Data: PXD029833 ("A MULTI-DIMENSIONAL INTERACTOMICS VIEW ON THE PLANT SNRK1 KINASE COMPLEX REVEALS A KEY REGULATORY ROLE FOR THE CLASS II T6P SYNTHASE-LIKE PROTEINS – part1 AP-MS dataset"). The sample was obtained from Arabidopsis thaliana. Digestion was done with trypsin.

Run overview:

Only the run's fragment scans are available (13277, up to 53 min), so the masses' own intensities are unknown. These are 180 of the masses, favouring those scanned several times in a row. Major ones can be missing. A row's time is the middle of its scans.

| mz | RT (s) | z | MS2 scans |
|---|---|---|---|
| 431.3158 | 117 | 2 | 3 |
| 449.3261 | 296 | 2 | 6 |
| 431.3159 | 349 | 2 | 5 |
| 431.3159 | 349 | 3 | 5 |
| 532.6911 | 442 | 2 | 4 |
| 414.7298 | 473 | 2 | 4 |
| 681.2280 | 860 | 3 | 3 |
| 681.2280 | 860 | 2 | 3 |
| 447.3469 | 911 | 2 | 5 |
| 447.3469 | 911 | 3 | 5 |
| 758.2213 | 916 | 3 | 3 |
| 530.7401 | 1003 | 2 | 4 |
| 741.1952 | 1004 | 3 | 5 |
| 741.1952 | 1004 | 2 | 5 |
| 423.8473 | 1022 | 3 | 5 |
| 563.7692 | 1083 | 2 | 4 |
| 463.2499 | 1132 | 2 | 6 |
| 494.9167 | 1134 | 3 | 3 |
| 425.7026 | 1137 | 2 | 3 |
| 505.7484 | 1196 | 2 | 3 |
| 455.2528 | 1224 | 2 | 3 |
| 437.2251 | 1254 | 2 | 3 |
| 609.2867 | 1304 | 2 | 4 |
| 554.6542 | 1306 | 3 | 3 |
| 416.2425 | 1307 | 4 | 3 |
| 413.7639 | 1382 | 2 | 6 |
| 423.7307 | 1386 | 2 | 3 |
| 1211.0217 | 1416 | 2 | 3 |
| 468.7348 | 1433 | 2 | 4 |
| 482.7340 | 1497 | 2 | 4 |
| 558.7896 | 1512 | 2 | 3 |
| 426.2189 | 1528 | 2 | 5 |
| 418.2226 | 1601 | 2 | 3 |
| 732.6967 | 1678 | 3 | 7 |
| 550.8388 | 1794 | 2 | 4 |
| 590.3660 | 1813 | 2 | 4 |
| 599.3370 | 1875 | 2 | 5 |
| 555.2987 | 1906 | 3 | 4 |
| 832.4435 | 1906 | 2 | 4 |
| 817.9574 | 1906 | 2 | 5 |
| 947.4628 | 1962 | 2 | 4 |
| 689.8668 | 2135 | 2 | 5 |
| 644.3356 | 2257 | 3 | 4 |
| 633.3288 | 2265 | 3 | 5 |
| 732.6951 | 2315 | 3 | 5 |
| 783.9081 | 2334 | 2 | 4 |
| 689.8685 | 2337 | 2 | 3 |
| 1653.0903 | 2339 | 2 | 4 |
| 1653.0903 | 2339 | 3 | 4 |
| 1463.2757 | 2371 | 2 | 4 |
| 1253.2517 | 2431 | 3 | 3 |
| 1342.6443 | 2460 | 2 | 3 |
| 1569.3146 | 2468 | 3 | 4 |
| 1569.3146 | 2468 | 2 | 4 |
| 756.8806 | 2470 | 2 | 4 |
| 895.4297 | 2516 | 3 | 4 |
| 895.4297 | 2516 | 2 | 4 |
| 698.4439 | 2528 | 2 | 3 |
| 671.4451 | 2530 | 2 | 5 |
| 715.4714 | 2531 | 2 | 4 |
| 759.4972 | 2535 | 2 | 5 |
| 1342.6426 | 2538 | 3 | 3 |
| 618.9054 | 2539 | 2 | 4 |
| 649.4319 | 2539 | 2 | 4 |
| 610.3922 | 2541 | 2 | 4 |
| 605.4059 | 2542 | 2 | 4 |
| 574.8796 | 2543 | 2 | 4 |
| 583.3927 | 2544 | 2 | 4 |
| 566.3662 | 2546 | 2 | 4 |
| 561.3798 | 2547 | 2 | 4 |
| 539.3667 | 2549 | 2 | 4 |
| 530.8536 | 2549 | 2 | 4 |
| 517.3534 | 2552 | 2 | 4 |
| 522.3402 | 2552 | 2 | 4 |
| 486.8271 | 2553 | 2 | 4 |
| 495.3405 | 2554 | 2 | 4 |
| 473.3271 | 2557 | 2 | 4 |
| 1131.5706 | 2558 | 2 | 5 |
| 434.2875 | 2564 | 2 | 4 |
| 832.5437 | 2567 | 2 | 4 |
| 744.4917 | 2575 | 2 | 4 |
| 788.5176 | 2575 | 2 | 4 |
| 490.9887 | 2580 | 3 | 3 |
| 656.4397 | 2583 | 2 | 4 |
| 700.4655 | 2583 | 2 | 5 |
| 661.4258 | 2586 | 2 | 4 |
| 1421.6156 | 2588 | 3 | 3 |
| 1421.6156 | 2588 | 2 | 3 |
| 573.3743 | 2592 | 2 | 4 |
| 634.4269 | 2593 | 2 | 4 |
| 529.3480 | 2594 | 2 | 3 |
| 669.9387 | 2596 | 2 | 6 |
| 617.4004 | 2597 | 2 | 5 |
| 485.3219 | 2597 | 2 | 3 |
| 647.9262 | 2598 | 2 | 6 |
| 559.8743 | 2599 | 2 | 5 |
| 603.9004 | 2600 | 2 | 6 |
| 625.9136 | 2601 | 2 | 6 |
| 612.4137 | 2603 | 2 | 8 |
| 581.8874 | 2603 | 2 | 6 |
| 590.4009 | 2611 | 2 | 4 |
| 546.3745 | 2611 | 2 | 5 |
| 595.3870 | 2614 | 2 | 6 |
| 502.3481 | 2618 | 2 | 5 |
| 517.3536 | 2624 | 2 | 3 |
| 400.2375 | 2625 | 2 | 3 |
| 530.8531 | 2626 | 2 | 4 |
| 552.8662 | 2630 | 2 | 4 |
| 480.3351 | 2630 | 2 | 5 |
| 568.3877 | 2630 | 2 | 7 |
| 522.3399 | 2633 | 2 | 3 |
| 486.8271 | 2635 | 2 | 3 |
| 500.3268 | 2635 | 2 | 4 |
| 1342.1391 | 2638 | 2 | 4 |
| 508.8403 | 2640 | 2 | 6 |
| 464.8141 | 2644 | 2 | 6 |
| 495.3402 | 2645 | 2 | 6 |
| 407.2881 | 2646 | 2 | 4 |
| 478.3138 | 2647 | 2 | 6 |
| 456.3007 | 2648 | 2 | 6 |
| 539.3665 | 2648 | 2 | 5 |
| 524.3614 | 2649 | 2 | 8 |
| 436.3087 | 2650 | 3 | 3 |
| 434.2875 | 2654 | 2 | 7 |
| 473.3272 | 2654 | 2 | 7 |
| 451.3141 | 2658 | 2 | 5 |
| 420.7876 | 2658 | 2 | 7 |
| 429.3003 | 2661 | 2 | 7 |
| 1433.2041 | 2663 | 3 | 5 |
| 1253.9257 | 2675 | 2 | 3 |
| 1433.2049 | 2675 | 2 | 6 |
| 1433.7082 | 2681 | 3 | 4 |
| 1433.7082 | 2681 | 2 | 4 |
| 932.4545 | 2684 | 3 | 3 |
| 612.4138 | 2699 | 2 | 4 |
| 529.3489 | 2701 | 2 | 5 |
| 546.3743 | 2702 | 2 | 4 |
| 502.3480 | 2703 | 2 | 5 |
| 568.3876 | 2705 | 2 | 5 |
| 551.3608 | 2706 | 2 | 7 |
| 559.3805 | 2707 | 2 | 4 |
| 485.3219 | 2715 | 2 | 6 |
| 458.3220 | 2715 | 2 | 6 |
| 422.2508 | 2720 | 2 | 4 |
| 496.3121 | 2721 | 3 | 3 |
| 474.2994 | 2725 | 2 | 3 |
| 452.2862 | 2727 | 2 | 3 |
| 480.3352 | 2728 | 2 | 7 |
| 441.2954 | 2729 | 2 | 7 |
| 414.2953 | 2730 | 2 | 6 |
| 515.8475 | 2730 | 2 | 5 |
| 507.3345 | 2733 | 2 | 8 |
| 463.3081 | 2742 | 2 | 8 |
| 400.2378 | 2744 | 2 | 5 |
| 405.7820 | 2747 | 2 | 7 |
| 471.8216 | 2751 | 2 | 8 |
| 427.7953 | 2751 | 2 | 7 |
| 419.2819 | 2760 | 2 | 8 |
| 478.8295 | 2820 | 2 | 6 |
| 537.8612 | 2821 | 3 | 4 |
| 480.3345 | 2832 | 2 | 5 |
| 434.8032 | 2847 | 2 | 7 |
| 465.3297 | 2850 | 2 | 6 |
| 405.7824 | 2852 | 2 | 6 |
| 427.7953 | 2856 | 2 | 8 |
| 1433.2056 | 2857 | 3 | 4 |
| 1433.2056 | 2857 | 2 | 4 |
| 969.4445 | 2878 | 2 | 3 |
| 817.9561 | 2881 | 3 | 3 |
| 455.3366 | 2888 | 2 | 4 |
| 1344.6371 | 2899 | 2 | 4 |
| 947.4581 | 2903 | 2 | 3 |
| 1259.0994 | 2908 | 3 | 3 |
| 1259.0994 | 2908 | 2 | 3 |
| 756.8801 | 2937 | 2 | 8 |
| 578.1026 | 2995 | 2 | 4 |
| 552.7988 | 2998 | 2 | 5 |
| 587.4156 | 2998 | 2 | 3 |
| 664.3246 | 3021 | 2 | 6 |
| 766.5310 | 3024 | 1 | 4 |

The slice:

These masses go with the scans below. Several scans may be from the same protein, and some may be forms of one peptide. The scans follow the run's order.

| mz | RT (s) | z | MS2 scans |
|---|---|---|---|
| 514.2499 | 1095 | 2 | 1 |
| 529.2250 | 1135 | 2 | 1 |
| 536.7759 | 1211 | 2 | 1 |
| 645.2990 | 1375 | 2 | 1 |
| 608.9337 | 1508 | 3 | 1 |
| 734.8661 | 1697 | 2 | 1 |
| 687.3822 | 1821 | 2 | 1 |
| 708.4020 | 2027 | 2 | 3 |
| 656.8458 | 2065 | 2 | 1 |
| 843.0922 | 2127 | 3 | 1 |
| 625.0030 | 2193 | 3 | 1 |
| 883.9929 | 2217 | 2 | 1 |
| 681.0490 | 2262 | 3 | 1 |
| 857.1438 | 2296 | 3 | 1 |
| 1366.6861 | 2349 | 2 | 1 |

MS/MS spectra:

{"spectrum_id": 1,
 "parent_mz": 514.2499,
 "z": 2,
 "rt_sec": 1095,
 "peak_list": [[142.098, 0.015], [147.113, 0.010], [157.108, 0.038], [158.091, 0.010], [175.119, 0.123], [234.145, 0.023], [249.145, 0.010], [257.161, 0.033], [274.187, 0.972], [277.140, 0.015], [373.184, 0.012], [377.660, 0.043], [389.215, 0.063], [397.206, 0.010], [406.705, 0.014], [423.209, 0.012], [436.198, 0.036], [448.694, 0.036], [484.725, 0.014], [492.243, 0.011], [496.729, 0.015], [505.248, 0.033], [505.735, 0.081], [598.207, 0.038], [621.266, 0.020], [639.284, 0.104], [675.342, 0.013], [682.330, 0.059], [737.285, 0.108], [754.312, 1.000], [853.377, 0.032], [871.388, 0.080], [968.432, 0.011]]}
Peak annotations:
- y(1), 175.119
- y(2), 274.187
- y(3), 389.215
- y(7), 871.388
- y(7)^2, 436.198
- b(3), 423.209
- b(5), 639.284
- b(6), 754.312
- b(6)^2, 377.660
- b(7), 853.377
- y(1)-H2O, 157.108
- y(1)-NH3, 158.091
- y(2)-NH3, 257.161
- b(2)-NH3, 277.140
- b(6)-NH3, 737.285
- precursor-H2O^2, 505.248
- precursor-NH3^2, 505.735
Possible sequences:
- RHETDDVR [confident]
Protein: Pre-mRNA-splicing factor 38 (PRP38, Q8LB54)

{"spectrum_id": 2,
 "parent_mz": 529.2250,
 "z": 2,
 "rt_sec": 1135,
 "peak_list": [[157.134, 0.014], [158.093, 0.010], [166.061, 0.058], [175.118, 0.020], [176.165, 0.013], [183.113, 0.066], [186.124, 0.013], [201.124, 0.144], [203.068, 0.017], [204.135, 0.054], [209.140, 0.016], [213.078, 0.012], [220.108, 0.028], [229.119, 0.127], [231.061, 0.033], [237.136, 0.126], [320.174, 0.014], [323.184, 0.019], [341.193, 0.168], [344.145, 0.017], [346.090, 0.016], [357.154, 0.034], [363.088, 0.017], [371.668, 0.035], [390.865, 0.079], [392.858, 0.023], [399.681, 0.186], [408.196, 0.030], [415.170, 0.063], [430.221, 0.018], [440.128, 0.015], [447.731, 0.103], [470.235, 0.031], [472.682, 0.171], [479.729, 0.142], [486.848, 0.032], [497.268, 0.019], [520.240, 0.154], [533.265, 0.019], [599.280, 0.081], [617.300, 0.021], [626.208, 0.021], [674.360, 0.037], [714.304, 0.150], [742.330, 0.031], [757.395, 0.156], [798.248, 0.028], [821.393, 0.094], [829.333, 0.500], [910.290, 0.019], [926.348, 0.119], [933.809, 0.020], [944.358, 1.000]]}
Peak annotations:
- y(2), 204.135
- y(3), 341.193
- y(4), 470.235
- y(5), 599.280
- y(6), 714.304
- y(7), 829.333
- y(7)^2, 415.170
- y(8), 944.358
- y(8)^2, 472.682
- b(2), 229.119
- b(3), 344.145
- y(2)-H2O, 186.124
- y(3)-H2O, 323.184
- y(8)-H2O, 926.348
- a(2), 201.124
- int DD-CO, 203.068
- int DD, 231.061
- int DDD, 346.090
Possible sequences:
- IDDDEEHGK [confident]
Protein: Surfeit locus protein 6 (AN1_LOCUS21330, A0A654FYJ4)

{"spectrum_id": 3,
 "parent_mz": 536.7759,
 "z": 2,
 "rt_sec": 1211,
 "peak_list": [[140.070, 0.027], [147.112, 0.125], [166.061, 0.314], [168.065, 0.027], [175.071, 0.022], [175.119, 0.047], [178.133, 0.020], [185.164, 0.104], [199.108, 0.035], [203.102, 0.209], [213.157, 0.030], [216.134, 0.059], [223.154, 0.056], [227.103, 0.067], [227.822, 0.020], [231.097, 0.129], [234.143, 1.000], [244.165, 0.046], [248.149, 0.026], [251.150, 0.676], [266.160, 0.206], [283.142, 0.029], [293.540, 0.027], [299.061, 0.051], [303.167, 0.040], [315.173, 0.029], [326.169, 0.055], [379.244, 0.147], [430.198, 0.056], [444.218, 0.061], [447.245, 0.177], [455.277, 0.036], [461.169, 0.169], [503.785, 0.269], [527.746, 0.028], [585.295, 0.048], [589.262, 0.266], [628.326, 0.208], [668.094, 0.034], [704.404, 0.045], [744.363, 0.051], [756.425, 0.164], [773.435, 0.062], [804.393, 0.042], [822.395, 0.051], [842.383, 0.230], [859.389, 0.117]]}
Peak annotations: nothing assigned
Possible sequences: not identified

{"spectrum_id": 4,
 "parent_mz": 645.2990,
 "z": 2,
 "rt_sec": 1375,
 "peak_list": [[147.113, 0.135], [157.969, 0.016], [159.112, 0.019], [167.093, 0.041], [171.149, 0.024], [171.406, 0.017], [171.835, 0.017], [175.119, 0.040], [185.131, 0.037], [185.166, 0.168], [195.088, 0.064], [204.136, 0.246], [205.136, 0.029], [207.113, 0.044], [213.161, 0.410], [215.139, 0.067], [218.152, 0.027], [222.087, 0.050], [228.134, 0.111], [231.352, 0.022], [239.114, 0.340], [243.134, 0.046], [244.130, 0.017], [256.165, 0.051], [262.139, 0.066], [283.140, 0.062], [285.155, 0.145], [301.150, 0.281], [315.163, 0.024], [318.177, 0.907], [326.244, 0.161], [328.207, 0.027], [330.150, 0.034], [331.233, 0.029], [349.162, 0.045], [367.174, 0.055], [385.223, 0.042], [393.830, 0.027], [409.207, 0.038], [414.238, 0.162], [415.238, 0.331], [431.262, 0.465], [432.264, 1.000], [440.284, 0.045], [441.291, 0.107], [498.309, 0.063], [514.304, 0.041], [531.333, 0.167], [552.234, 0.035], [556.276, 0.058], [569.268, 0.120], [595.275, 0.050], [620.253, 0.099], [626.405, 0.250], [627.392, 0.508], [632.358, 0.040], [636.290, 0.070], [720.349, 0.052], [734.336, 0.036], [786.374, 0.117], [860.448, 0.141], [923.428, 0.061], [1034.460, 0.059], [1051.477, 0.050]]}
Peak annotations:
- y(1), 147.113
- y(2), 262.139
- y(3), 409.207
- y(4), 556.276
- y(6), 786.374
- y(7), 923.428
- y(8), 1051.477
- b(2), 239.114
- b(3), 367.174
- b(6), 734.336
- y(2)-H2O, 244.130
- y(8)-NH3, 1034.460
- b(3)-H2O, 349.162
- precursor-H2O^2, 636.290
Possible sequences:
- THQHTEFFDK [fairly confident]
Protein: Surfeit locus protein 6 (AN1_LOCUS21330, A0A654FYJ4)

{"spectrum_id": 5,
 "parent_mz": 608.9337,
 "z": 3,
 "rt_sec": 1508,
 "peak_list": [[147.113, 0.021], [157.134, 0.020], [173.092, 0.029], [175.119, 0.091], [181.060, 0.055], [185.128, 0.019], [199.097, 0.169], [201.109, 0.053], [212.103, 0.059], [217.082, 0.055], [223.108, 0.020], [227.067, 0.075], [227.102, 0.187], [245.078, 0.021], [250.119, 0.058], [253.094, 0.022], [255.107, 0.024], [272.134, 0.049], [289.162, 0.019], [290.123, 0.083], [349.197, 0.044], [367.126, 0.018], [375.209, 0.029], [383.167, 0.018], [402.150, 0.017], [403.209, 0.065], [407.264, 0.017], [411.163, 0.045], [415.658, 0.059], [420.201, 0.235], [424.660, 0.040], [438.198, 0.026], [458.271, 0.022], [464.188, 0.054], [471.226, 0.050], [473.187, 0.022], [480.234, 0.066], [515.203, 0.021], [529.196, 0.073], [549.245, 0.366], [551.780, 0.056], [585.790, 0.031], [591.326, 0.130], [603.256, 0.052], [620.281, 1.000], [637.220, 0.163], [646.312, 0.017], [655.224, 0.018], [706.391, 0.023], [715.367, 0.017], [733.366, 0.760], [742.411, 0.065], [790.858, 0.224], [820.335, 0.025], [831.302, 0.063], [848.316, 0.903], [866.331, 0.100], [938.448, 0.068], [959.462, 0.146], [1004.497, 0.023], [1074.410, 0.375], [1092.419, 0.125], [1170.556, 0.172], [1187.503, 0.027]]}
Peak annotations:
- y(1), 175.119
- y(2), 289.162
- y(3), 420.201
- y(4), 549.245
- y(5), 620.281
- y(6), 733.366
- y(8), 959.462
- y(8)^2, 480.234
- y(10), 1170.556
- y(14)^2, 790.858
- b(2), 245.078
- b(8), 866.331
- b(10), 1092.419
- b(11)^2, 603.256
- y(2)-NH3, 272.134
- y(8)-H2O^2, 471.226
- b(2)-H2O, 227.067
- b(6)-H2O, 637.220
- b(8)-H2O, 848.316
- b(8)-H2O^2, 424.660
- b(9)-H2O^2, 473.187
- b(10)-H2O, 1074.410
- b(11)-H2O, 1187.503
- a(2), 217.082
- int IA-CO, 157.134
- int IA, 185.128
- int PN, 212.103
- int PE, 227.102
- int DH, 253.094
- int GTDH, 411.163
- int PNPE, 438.198
- int DHPN, 464.188
Possible sequences:
- EDGTDHPNPEIAEMNR [confident]
Protein: Pre-mRNA-splicing factor 38 (PRP38, Q8LB54)

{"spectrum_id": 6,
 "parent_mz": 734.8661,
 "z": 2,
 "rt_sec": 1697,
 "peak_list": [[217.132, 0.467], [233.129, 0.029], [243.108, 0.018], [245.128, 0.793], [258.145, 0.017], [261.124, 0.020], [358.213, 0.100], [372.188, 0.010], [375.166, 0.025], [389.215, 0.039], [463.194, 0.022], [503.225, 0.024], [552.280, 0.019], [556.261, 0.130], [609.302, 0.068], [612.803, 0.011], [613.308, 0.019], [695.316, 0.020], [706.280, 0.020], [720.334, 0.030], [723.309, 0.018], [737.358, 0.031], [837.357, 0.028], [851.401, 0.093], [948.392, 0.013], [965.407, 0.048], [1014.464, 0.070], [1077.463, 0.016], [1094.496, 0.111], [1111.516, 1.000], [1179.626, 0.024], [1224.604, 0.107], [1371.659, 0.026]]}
Peak annotations:
- y(3), 389.215
- y(4), 552.280
- y(5), 609.302
- y(6), 737.358
- y(7), 851.401
- y(8), 1014.464
- y(9), 1111.516
- y(9)^2, 556.261
- y(10), 1224.604
- y(10)^2, 612.803
- y(11), 1371.659
- b(2), 245.128
- b(3), 358.213
- y(2)-NH3, 258.145
- y(3)-NH3, 372.188
- y(6)-NH3, 720.334
- y(9)-NH3, 1094.496
- a(2), 217.132
- int PY-CO, 233.129
- int NQ, 243.108
- int PY, 261.124
- int PYN, 375.166
- int YNQG, 463.194
- int PYNQ, 503.225
- int PYNQGY, 723.309
Possible sequences:
- PFIPYNQGYNQK [confident]
Protein: F2J6.11 protein (F2J6.11, Q9MA70)

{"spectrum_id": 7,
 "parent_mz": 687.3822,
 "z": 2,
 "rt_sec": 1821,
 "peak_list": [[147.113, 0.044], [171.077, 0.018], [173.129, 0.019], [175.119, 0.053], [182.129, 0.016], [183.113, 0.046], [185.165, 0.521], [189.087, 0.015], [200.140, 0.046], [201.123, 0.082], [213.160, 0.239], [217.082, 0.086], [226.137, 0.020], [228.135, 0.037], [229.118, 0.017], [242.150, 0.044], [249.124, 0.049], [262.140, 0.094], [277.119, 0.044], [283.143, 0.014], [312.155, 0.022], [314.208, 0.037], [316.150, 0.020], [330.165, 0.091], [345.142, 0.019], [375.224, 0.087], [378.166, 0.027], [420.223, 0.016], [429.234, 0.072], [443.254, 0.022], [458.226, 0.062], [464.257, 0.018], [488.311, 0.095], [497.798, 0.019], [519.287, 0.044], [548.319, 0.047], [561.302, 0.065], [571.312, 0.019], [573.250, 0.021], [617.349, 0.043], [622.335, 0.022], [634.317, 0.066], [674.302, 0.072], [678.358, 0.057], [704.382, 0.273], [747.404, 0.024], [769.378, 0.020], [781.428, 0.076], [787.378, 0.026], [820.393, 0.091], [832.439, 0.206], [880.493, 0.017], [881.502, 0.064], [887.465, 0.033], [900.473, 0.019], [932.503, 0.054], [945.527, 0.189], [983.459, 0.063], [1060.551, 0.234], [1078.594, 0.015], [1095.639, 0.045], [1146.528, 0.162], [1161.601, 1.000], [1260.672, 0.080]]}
Peak annotations:
- y(1), 147.113
- y(2), 262.140
- y(3), 375.224
- y(4), 488.311
- y(5), 617.349
- y(6), 704.382
- y(7), 832.439
- y(8), 945.527
- y(9), 1060.551
- y(10), 1161.601
- y(11), 1260.672
- b(2), 213.160
- b(3), 314.208
- b(4), 429.234
- y(8)-H2O^2, 464.257
- a(2), 185.165
- int VT-CO, 173.129
- int VT-H2O, 183.113
- int TD-CO, 189.087
- int VT, 201.123
- int TD, 217.082
- int DL, 229.118
- int LQ, 242.150
- int TDL-H2O, 312.155
- int VTD, 316.150
- int TDL, 330.165
- int QSE, 345.142
- int TDLQ, 458.226
Possible sequences:
- LVTDLQSEIIDK [confident]
Protein: Probable proteasome inhibitor (At3g53970, Q9M330)

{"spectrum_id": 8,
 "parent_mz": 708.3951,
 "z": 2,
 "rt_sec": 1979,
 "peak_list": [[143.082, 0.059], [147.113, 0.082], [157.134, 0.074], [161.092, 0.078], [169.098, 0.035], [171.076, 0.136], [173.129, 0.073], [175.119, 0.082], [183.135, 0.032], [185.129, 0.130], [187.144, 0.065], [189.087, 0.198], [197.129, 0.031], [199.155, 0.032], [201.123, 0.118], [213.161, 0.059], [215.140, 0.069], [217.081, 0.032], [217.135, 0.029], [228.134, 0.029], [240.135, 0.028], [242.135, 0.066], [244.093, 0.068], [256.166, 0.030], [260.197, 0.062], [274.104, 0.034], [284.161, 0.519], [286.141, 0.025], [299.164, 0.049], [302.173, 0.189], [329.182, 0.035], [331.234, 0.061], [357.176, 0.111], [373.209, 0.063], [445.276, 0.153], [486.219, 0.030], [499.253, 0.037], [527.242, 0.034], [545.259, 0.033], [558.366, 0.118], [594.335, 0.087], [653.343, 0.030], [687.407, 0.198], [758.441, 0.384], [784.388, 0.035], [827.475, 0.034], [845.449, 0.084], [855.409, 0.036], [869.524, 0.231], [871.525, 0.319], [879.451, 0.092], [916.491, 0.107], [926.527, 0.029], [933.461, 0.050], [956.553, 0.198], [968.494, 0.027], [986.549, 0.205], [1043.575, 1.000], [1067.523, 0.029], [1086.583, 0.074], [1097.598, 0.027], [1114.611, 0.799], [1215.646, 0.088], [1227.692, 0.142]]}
Peak annotations:
- y(1), 147.113
- y(2), 260.197
- y(3), 331.234
- y(4), 445.276
- y(5), 558.366
- y(6), 687.407
- y(7), 758.441
- y(8), 871.525
- y(9), 986.549
- y(10), 1043.575
- y(11), 1114.611
- y(12), 1227.692
- b(2), 189.087
- b(3), 302.173
- b(4), 373.209
- b(6), 545.259
- b(2)-H2O, 171.076
- b(3)-H2O, 284.161
- b(6)-H2O, 527.242
- a(2), 161.092
- int LA-CO, 157.134
- int LA, 185.129
- int TL-CO, 187.144
- int TL-H2O, 197.129
- int TL, 215.140
- int IN, 228.134
- int AGD, 244.093
- int GDL, 286.141
- int EIN, 357.176
Possible sequences:
- STLAGDLAEINAIK [confident]
Protein: 3-oxoacyl-[acyl-carrier-protein] synthase I, chloroplastic (KAS1, P52410)

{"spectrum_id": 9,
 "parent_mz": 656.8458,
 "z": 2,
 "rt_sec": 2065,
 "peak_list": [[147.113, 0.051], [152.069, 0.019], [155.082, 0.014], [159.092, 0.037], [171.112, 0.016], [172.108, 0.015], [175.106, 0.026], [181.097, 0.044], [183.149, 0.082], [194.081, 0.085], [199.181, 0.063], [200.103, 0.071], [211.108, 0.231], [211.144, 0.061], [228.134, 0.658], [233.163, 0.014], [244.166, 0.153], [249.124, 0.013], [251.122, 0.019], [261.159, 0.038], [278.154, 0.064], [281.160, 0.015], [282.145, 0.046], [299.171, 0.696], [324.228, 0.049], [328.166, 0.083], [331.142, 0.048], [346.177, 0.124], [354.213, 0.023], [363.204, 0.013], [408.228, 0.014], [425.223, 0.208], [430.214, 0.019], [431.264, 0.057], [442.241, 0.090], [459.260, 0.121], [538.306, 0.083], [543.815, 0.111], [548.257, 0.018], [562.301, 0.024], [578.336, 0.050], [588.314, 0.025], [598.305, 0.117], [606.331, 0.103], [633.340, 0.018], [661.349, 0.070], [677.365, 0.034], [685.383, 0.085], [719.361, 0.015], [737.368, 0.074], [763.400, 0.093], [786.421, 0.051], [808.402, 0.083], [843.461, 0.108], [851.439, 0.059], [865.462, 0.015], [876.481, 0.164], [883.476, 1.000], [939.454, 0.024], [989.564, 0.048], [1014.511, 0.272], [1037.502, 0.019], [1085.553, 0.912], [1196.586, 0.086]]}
Peak annotations:
- y(1), 147.113
- y(2), 278.154
- y(3), 425.223
- y(4), 538.306
- y(6), 786.421
- y(7), 883.476
- y(7)^2, 442.241
- y(8), 1014.511
- y(9), 1085.553
- b(2), 228.134
- b(3), 299.171
- b(4), 430.214
- y(7)-H2O, 865.462
- y(10)-NH3, 1196.586
- y(10)-H2O^2, 598.305
- b(2)-NH3, 211.108
- b(3)-H2O, 281.160
- b(3)-NH3, 282.145
- int QA-CO, 172.108
- int QA, 200.103
- int FI-CO, 233.163
- int TF, 249.124
- int FI, 261.159
- int PTF-H2O, 328.166
- int QAM, 331.142
- int PTF, 346.177
- int FIF, 408.228
- int PTFI, 459.260
- int PTFIF, 606.331
- int PTFIFM, 737.368
Possible sequences:
- VQAMPTFIFMK [confident]
Protein: Thioredoxin H3 (TRX3, Q42403)

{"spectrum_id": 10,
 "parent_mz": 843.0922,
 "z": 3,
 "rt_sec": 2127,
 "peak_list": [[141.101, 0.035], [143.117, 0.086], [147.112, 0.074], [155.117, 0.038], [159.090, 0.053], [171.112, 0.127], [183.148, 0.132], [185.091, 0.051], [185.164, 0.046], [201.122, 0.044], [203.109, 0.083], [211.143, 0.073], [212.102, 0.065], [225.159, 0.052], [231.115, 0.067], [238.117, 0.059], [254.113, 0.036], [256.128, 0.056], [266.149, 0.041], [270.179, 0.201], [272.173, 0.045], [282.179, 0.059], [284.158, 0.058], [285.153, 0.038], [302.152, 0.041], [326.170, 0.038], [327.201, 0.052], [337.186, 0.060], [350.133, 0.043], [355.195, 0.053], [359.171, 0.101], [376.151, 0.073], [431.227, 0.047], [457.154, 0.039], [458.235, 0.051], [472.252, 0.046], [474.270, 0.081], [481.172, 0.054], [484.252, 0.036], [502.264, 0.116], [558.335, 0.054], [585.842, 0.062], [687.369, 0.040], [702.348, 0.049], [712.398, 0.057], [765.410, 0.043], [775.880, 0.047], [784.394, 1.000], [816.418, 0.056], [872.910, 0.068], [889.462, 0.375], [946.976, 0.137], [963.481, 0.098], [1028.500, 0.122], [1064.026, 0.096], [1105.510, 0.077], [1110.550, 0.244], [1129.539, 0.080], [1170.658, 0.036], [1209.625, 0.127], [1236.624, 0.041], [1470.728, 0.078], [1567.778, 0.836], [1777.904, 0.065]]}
Peak annotations:
- y(2), 272.173
- y(5), 558.335
- y(6), 687.369
- y(7), 816.418
- y(8), 963.481
- y(9), 1110.550
- y(10), 1209.625
- y(12), 1470.728
- y(13), 1567.778
- y(13)^2, 784.394
- y(15), 1777.904
- y(15)^2, 889.462
- y(16)^2, 946.976
- y(17)^2, 1028.500
- y(18)^2, 1064.026
- y(19)^2, 1129.539
- b(2), 171.112
- b(3), 270.179
- b(5), 472.252
- y(13)-NH3^2, 775.880
- a(2), 143.117
- int PI-CO, 183.148
- int PI, 211.143
- int PN, 212.102
- int VM, 231.115
- int VMA, 302.152
- int DPI, 326.170
- int TKP, 327.201
- int AYD, 350.133
- int PNF, 359.171
- int YDP, 376.151
- int PNFV, 458.235
- int MAYD, 481.172
Possible sequences:
- GIVMAYDPIPNFVFFEEGTKPR [confident]
Protein: AD domain-containing protein (At1g24050, A0A178WHV7)

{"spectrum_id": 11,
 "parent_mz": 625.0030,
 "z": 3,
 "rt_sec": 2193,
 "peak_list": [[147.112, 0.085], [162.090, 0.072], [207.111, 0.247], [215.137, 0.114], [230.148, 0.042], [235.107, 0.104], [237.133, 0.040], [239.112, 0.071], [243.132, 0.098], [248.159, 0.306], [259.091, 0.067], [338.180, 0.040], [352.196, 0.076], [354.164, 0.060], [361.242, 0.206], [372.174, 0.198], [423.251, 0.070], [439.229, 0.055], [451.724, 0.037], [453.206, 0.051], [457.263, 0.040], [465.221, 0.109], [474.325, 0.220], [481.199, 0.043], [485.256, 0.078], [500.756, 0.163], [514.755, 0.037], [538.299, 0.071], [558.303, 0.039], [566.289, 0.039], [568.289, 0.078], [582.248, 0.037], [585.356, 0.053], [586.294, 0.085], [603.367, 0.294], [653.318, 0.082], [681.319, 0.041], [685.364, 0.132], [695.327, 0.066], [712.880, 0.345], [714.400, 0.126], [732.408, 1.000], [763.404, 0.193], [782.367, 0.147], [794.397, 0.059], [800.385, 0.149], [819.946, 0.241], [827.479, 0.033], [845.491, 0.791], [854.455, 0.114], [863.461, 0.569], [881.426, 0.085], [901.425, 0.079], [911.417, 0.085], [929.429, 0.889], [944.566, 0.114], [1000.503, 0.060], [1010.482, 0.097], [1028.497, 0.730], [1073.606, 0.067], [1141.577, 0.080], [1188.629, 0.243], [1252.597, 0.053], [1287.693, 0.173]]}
Peak annotations:
- y(1), 147.112
- y(2), 248.159
- y(3), 361.242
- y(4), 474.325
- y(5), 603.367
- y(6), 732.408
- y(7), 845.491
- y(7)^2, 423.251
- y(8), 944.566
- y(9), 1073.606
- y(10), 1188.629
- y(11), 1287.693
- y(12)^2, 712.880
- y(13)^2, 763.404
- y(14)^2, 819.946
- y(15)^2, 863.461
- b(2), 235.107
- b(5), 586.294
- b(6), 685.364
- b(7), 800.385
- b(8), 929.429
- b(8)^2, 465.221
- b(9), 1028.497
- b(9)^2, 514.755
- b(10), 1141.577
- y(2)-H2O, 230.148
- y(5)-H2O, 585.356
- y(6)-H2O, 714.400
- y(7)-H2O, 827.479
- y(15)-H2O^2, 854.455
- b(5)-H2O, 568.289
- b(8)-H2O, 911.417
- b(9)-H2O, 1010.482
- a(2), 207.111
- a(5), 558.303
- a(9), 1000.503
- int LT, 215.137
- int HV, 237.133
- int TH, 239.112
- int IE, 243.132
- int EE, 259.091
- int THV, 338.180
- int LTH, 352.196
- int IEE-H2O, 354.164
- int IEE, 372.174
- int SLTH, 439.229
- int THVD, 453.206
- int ELLT, 457.263
- int HVDE, 481.199
- int IEEL, 485.256
Possible sequences:
- FSLTHVDEVIEELLTK [confident]
Protein: Pre-mRNA-splicing factor 38 (PRP38, Q8LB54)

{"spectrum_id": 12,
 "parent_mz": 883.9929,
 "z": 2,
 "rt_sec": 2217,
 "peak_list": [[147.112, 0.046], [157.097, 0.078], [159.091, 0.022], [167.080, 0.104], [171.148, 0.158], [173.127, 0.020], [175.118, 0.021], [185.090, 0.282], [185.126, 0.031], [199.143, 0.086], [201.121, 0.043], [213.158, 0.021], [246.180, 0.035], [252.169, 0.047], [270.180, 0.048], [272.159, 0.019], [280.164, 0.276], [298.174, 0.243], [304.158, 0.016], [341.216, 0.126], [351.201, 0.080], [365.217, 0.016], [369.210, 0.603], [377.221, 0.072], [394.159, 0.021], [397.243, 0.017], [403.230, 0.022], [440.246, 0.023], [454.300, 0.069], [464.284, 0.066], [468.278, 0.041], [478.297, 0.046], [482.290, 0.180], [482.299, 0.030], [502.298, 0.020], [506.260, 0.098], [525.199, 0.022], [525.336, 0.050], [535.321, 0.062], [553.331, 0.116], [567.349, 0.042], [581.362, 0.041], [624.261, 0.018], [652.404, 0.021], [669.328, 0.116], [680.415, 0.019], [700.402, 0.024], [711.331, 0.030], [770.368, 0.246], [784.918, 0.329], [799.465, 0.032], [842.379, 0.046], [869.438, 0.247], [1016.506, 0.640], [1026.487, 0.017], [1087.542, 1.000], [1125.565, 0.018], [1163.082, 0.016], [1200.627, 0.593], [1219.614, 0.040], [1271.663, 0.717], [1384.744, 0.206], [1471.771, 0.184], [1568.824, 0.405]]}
Peak annotations:
- y(1), 147.112
- y(2), 246.180
- y(3), 377.221
- y(4), 506.260
- y(5), 669.328
- y(6), 770.368
- y(7), 869.438
- y(8), 1016.506
- y(9), 1087.542
- y(10), 1200.627
- y(11), 1271.663
- y(12), 1384.744
- y(13), 1471.771
- y(14), 1568.824
- y(14)^2, 784.918
- b(2), 199.143
- b(6), 567.349
- b(4)-H2O, 365.217
- b(5)-H2O, 478.297
- a(2), 171.148
- int PS-CO, 157.097
- int PS-H2O, 167.080
- int SI-CO, 173.127
- int PS, 185.090
- int IA, 185.126
- int SI, 201.121
- int SIA, 272.159
- int PSI-H2O, 280.164
- int PSI, 298.174
- int PSIA, 369.210
- int TYE, 394.159
- int VPSI, 397.243
- int AIAF, 403.230
- int PSIAI, 482.290
- int TYEM, 525.199
- int PSIAIA, 553.331
Possible sequences:
- VVPSIAIAFVTYEMVK [confident]
Protein: Mitochondrial adenine nucleotide transporter ADNT1 (ADNT1, O04619)

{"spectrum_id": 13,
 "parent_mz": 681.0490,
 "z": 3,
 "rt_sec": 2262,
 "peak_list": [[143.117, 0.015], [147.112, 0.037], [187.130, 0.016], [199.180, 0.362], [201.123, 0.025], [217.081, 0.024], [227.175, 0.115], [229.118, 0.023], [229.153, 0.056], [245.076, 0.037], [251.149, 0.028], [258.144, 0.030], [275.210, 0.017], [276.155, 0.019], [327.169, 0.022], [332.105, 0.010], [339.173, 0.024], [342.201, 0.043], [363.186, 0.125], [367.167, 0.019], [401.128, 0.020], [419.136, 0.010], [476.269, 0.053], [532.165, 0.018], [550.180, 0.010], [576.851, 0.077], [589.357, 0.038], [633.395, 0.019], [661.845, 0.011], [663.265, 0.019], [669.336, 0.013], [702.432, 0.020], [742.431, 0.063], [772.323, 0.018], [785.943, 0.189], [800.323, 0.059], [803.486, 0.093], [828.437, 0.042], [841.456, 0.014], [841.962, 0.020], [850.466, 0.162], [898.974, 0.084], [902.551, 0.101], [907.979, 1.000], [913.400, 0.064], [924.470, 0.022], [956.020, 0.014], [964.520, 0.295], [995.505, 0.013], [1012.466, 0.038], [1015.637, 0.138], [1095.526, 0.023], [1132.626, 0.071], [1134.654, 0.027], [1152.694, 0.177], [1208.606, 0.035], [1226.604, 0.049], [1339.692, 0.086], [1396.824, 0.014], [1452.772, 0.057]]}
Peak annotations:
- y(1), 147.112
- y(2), 276.155
- y(3), 363.186
- y(4), 476.269
- y(5), 589.357
- y(6), 702.432
- y(7), 803.486
- y(8), 902.551
- y(9), 1015.637
- y(10), 1152.694
- y(10)^2, 576.851
- y(11)^2, 633.395
- y(12), 1396.824
- y(13)^2, 742.431
- y(14)^2, 785.943
- y(15)^2, 850.466
- y(16)^2, 907.979
- y(17)^2, 964.520
- b(2), 227.175
- b(3), 342.201
- b(12), 1339.692
- b(13), 1452.772
- y(2)-H2O, 258.144
- y(15)-H2O^2, 841.456
- y(16)-H2O^2, 898.974
- a(2), 199.180
- int VT, 201.123
- int ES, 217.081
- int LD, 229.118
- int DE, 245.076
- int LH, 251.149
- int DES, 332.105
- y(15)-H2O^2 M+1, 841.962
Possible sequences:
- LLDESSMLHLVTLLISEK [confident]
Protein: Emb|CAB71880.1 (MNU2, Q9FIC2)

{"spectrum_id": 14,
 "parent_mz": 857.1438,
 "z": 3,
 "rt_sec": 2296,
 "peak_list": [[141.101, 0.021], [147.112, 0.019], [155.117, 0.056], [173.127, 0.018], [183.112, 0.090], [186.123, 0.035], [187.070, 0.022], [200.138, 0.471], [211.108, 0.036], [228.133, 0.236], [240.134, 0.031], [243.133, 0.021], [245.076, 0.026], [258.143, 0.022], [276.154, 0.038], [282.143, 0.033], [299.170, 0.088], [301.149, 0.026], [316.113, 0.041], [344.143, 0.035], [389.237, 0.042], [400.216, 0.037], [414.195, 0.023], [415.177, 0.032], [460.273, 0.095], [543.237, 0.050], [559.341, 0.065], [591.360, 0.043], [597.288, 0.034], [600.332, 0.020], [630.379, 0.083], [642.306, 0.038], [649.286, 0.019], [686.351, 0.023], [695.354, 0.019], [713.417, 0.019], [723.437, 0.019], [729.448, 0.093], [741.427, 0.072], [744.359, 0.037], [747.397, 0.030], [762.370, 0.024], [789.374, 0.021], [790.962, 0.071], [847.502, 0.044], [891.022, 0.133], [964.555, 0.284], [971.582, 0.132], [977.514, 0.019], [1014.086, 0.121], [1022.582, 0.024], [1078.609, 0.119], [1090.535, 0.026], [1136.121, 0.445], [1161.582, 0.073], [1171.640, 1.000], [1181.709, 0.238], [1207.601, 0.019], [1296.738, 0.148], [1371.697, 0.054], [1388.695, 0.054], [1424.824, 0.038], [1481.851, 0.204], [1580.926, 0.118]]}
Peak annotations:
- y(1), 147.112
- y(2), 276.154
- y(3), 389.237
- y(4), 460.273
- y(5), 559.341
- y(6), 630.379
- y(7), 729.448
- y(9), 971.582
- y(11), 1181.709
- y(11)^2, 591.360
- y(12), 1296.738
- y(13), 1424.824
- y(14), 1481.851
- y(14)^2, 741.427
- y(15), 1580.926
- y(15)^2, 790.962
- y(16)^2, 847.502
- y(17)^2, 891.022
- y(18)^2, 964.555
- y(19)^2, 1014.086
- y(20)^2, 1078.609
- y(21)^2, 1136.121
- y(22)^2, 1171.640
- b(2), 228.133
- b(3), 299.170
- b(4), 414.195
- b(5), 543.237
- b(6), 642.306
- b(7), 789.374
- b(13), 1388.695
- y(2)-H2O, 258.143
- b(2)-NH3, 211.108
- b(3)-NH3, 282.143
- a(2), 200.138
- int GK, 186.123
- int AD, 187.070
- int IE, 243.133
- int DE, 245.076
- int GKD, 301.149
- int ADE, 316.113
- int DEV, 344.143
- int VGKD, 400.216
- int ADEV, 415.177
Possible sequences:
- NLADEVFSIVGKDPLIEVAVALEK [confident]
Protein: Citrate synthase 3, peroxisomal (CSY3, Q9SJH7)

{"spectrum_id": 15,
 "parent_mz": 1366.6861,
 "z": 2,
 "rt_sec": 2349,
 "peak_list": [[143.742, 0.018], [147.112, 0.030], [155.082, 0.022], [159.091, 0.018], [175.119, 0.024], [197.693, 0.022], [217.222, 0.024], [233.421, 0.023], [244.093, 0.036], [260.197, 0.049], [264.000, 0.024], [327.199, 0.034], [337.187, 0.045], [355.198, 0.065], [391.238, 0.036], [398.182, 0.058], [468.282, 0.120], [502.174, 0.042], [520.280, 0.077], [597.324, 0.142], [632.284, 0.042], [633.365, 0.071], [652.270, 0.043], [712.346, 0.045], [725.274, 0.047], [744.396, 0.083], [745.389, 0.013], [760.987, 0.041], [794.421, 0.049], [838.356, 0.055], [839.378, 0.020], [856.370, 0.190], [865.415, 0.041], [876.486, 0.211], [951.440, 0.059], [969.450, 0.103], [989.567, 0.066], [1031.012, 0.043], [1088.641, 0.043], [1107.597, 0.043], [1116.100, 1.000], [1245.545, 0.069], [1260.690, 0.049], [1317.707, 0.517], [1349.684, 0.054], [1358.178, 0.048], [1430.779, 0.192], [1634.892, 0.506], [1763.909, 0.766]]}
Peak annotations:
- y(1), 147.112
- y(2), 260.197
- y(3), 391.238
- y(4), 520.280
- y(5), 633.365
- y(8), 876.486
- y(9), 989.567
- y(10), 1088.641
- y(12), 1260.690
- y(13), 1317.707
- y(14), 1430.779
- y(16), 1634.892
- y(17), 1763.909
- y(22)^2, 1116.100
- b(3), 244.093
- b(5), 502.174
- b(9), 856.370
- b(10), 969.450
- b(12), 1245.545
- y(22)-NH3^2, 1107.597
- b(8)-H2O, 725.274
- b(9)-H2O, 838.356
- b(10)-H2O, 951.440
- precursor-NH3^2, 1358.178
- int PG, 155.082
- int PGSL, 355.198
- int PGSLI, 468.282
- int PGSLIE, 597.324
Possible sequences:
- EGGEEPGSLIEFGLGGDVLGSVLEMIK [confident]
Protein: Eukaryotic translation initiation factor 4G (EIF4G, Q76E23)

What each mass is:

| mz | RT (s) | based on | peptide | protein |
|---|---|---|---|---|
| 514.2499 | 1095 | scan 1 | RHETDDVR | PRP38 |
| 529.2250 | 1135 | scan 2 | IDDDEEHGK | Surfeit locus protein 6 (A0A654FYJ4) |
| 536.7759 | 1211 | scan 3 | unknown | - |
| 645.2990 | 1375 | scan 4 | THQHTEFFDK | Surfeit locus protein 6 (A0A654FYJ4) |
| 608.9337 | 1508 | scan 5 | EDGTDHPNPEIAEMNR | PRP38 |
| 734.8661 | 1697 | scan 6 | PFIPYNQGYNQK | F2J6.11 |
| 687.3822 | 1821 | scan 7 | LVTDLQSEIIDK | At3g53970 |
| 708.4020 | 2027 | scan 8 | STLAGDLAEINAIK | KAS1 |
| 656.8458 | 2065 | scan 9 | VQAMPTFIFMK | TRX3 |
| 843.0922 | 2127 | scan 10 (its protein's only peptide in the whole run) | GIVMAYDPIPNFVFFEEGTKPR | AD domain-containing protein (A0A178WHV7) (rests on one peptide) |
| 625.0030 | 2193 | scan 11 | FSLTHVDEVIEELLTK | PRP38 |
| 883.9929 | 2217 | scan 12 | VVPSIAIAFVTYEMVK | ADNT1 |
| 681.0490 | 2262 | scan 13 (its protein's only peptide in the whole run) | LLDESSMLHLVTLLISEK | MNU2 (rests on one peptide) |
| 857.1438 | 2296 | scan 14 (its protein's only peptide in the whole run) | NLADEVFSIVGKDPLIEVAVALEK | CSY3 (rests on one peptide) |
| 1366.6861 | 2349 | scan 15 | EGGEEPGSLIEFGLGGDVLGSVLEMIK | EIF4G |

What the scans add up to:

- Scans 1, 5 and 11: 3 peptides of Pre-mRNA-splicing factor 38 (PRP38, Q8LB54). These scans cover residues 139-154, 304-311 and 328-343 of its 355 residues.
- Scans 2 and 4: 2 peptides of Surfeit locus protein 6 (AN1_LOCUS21330, A0A654FYJ4). These scans cover residues 24-33 and 244-252 of its 386 residues.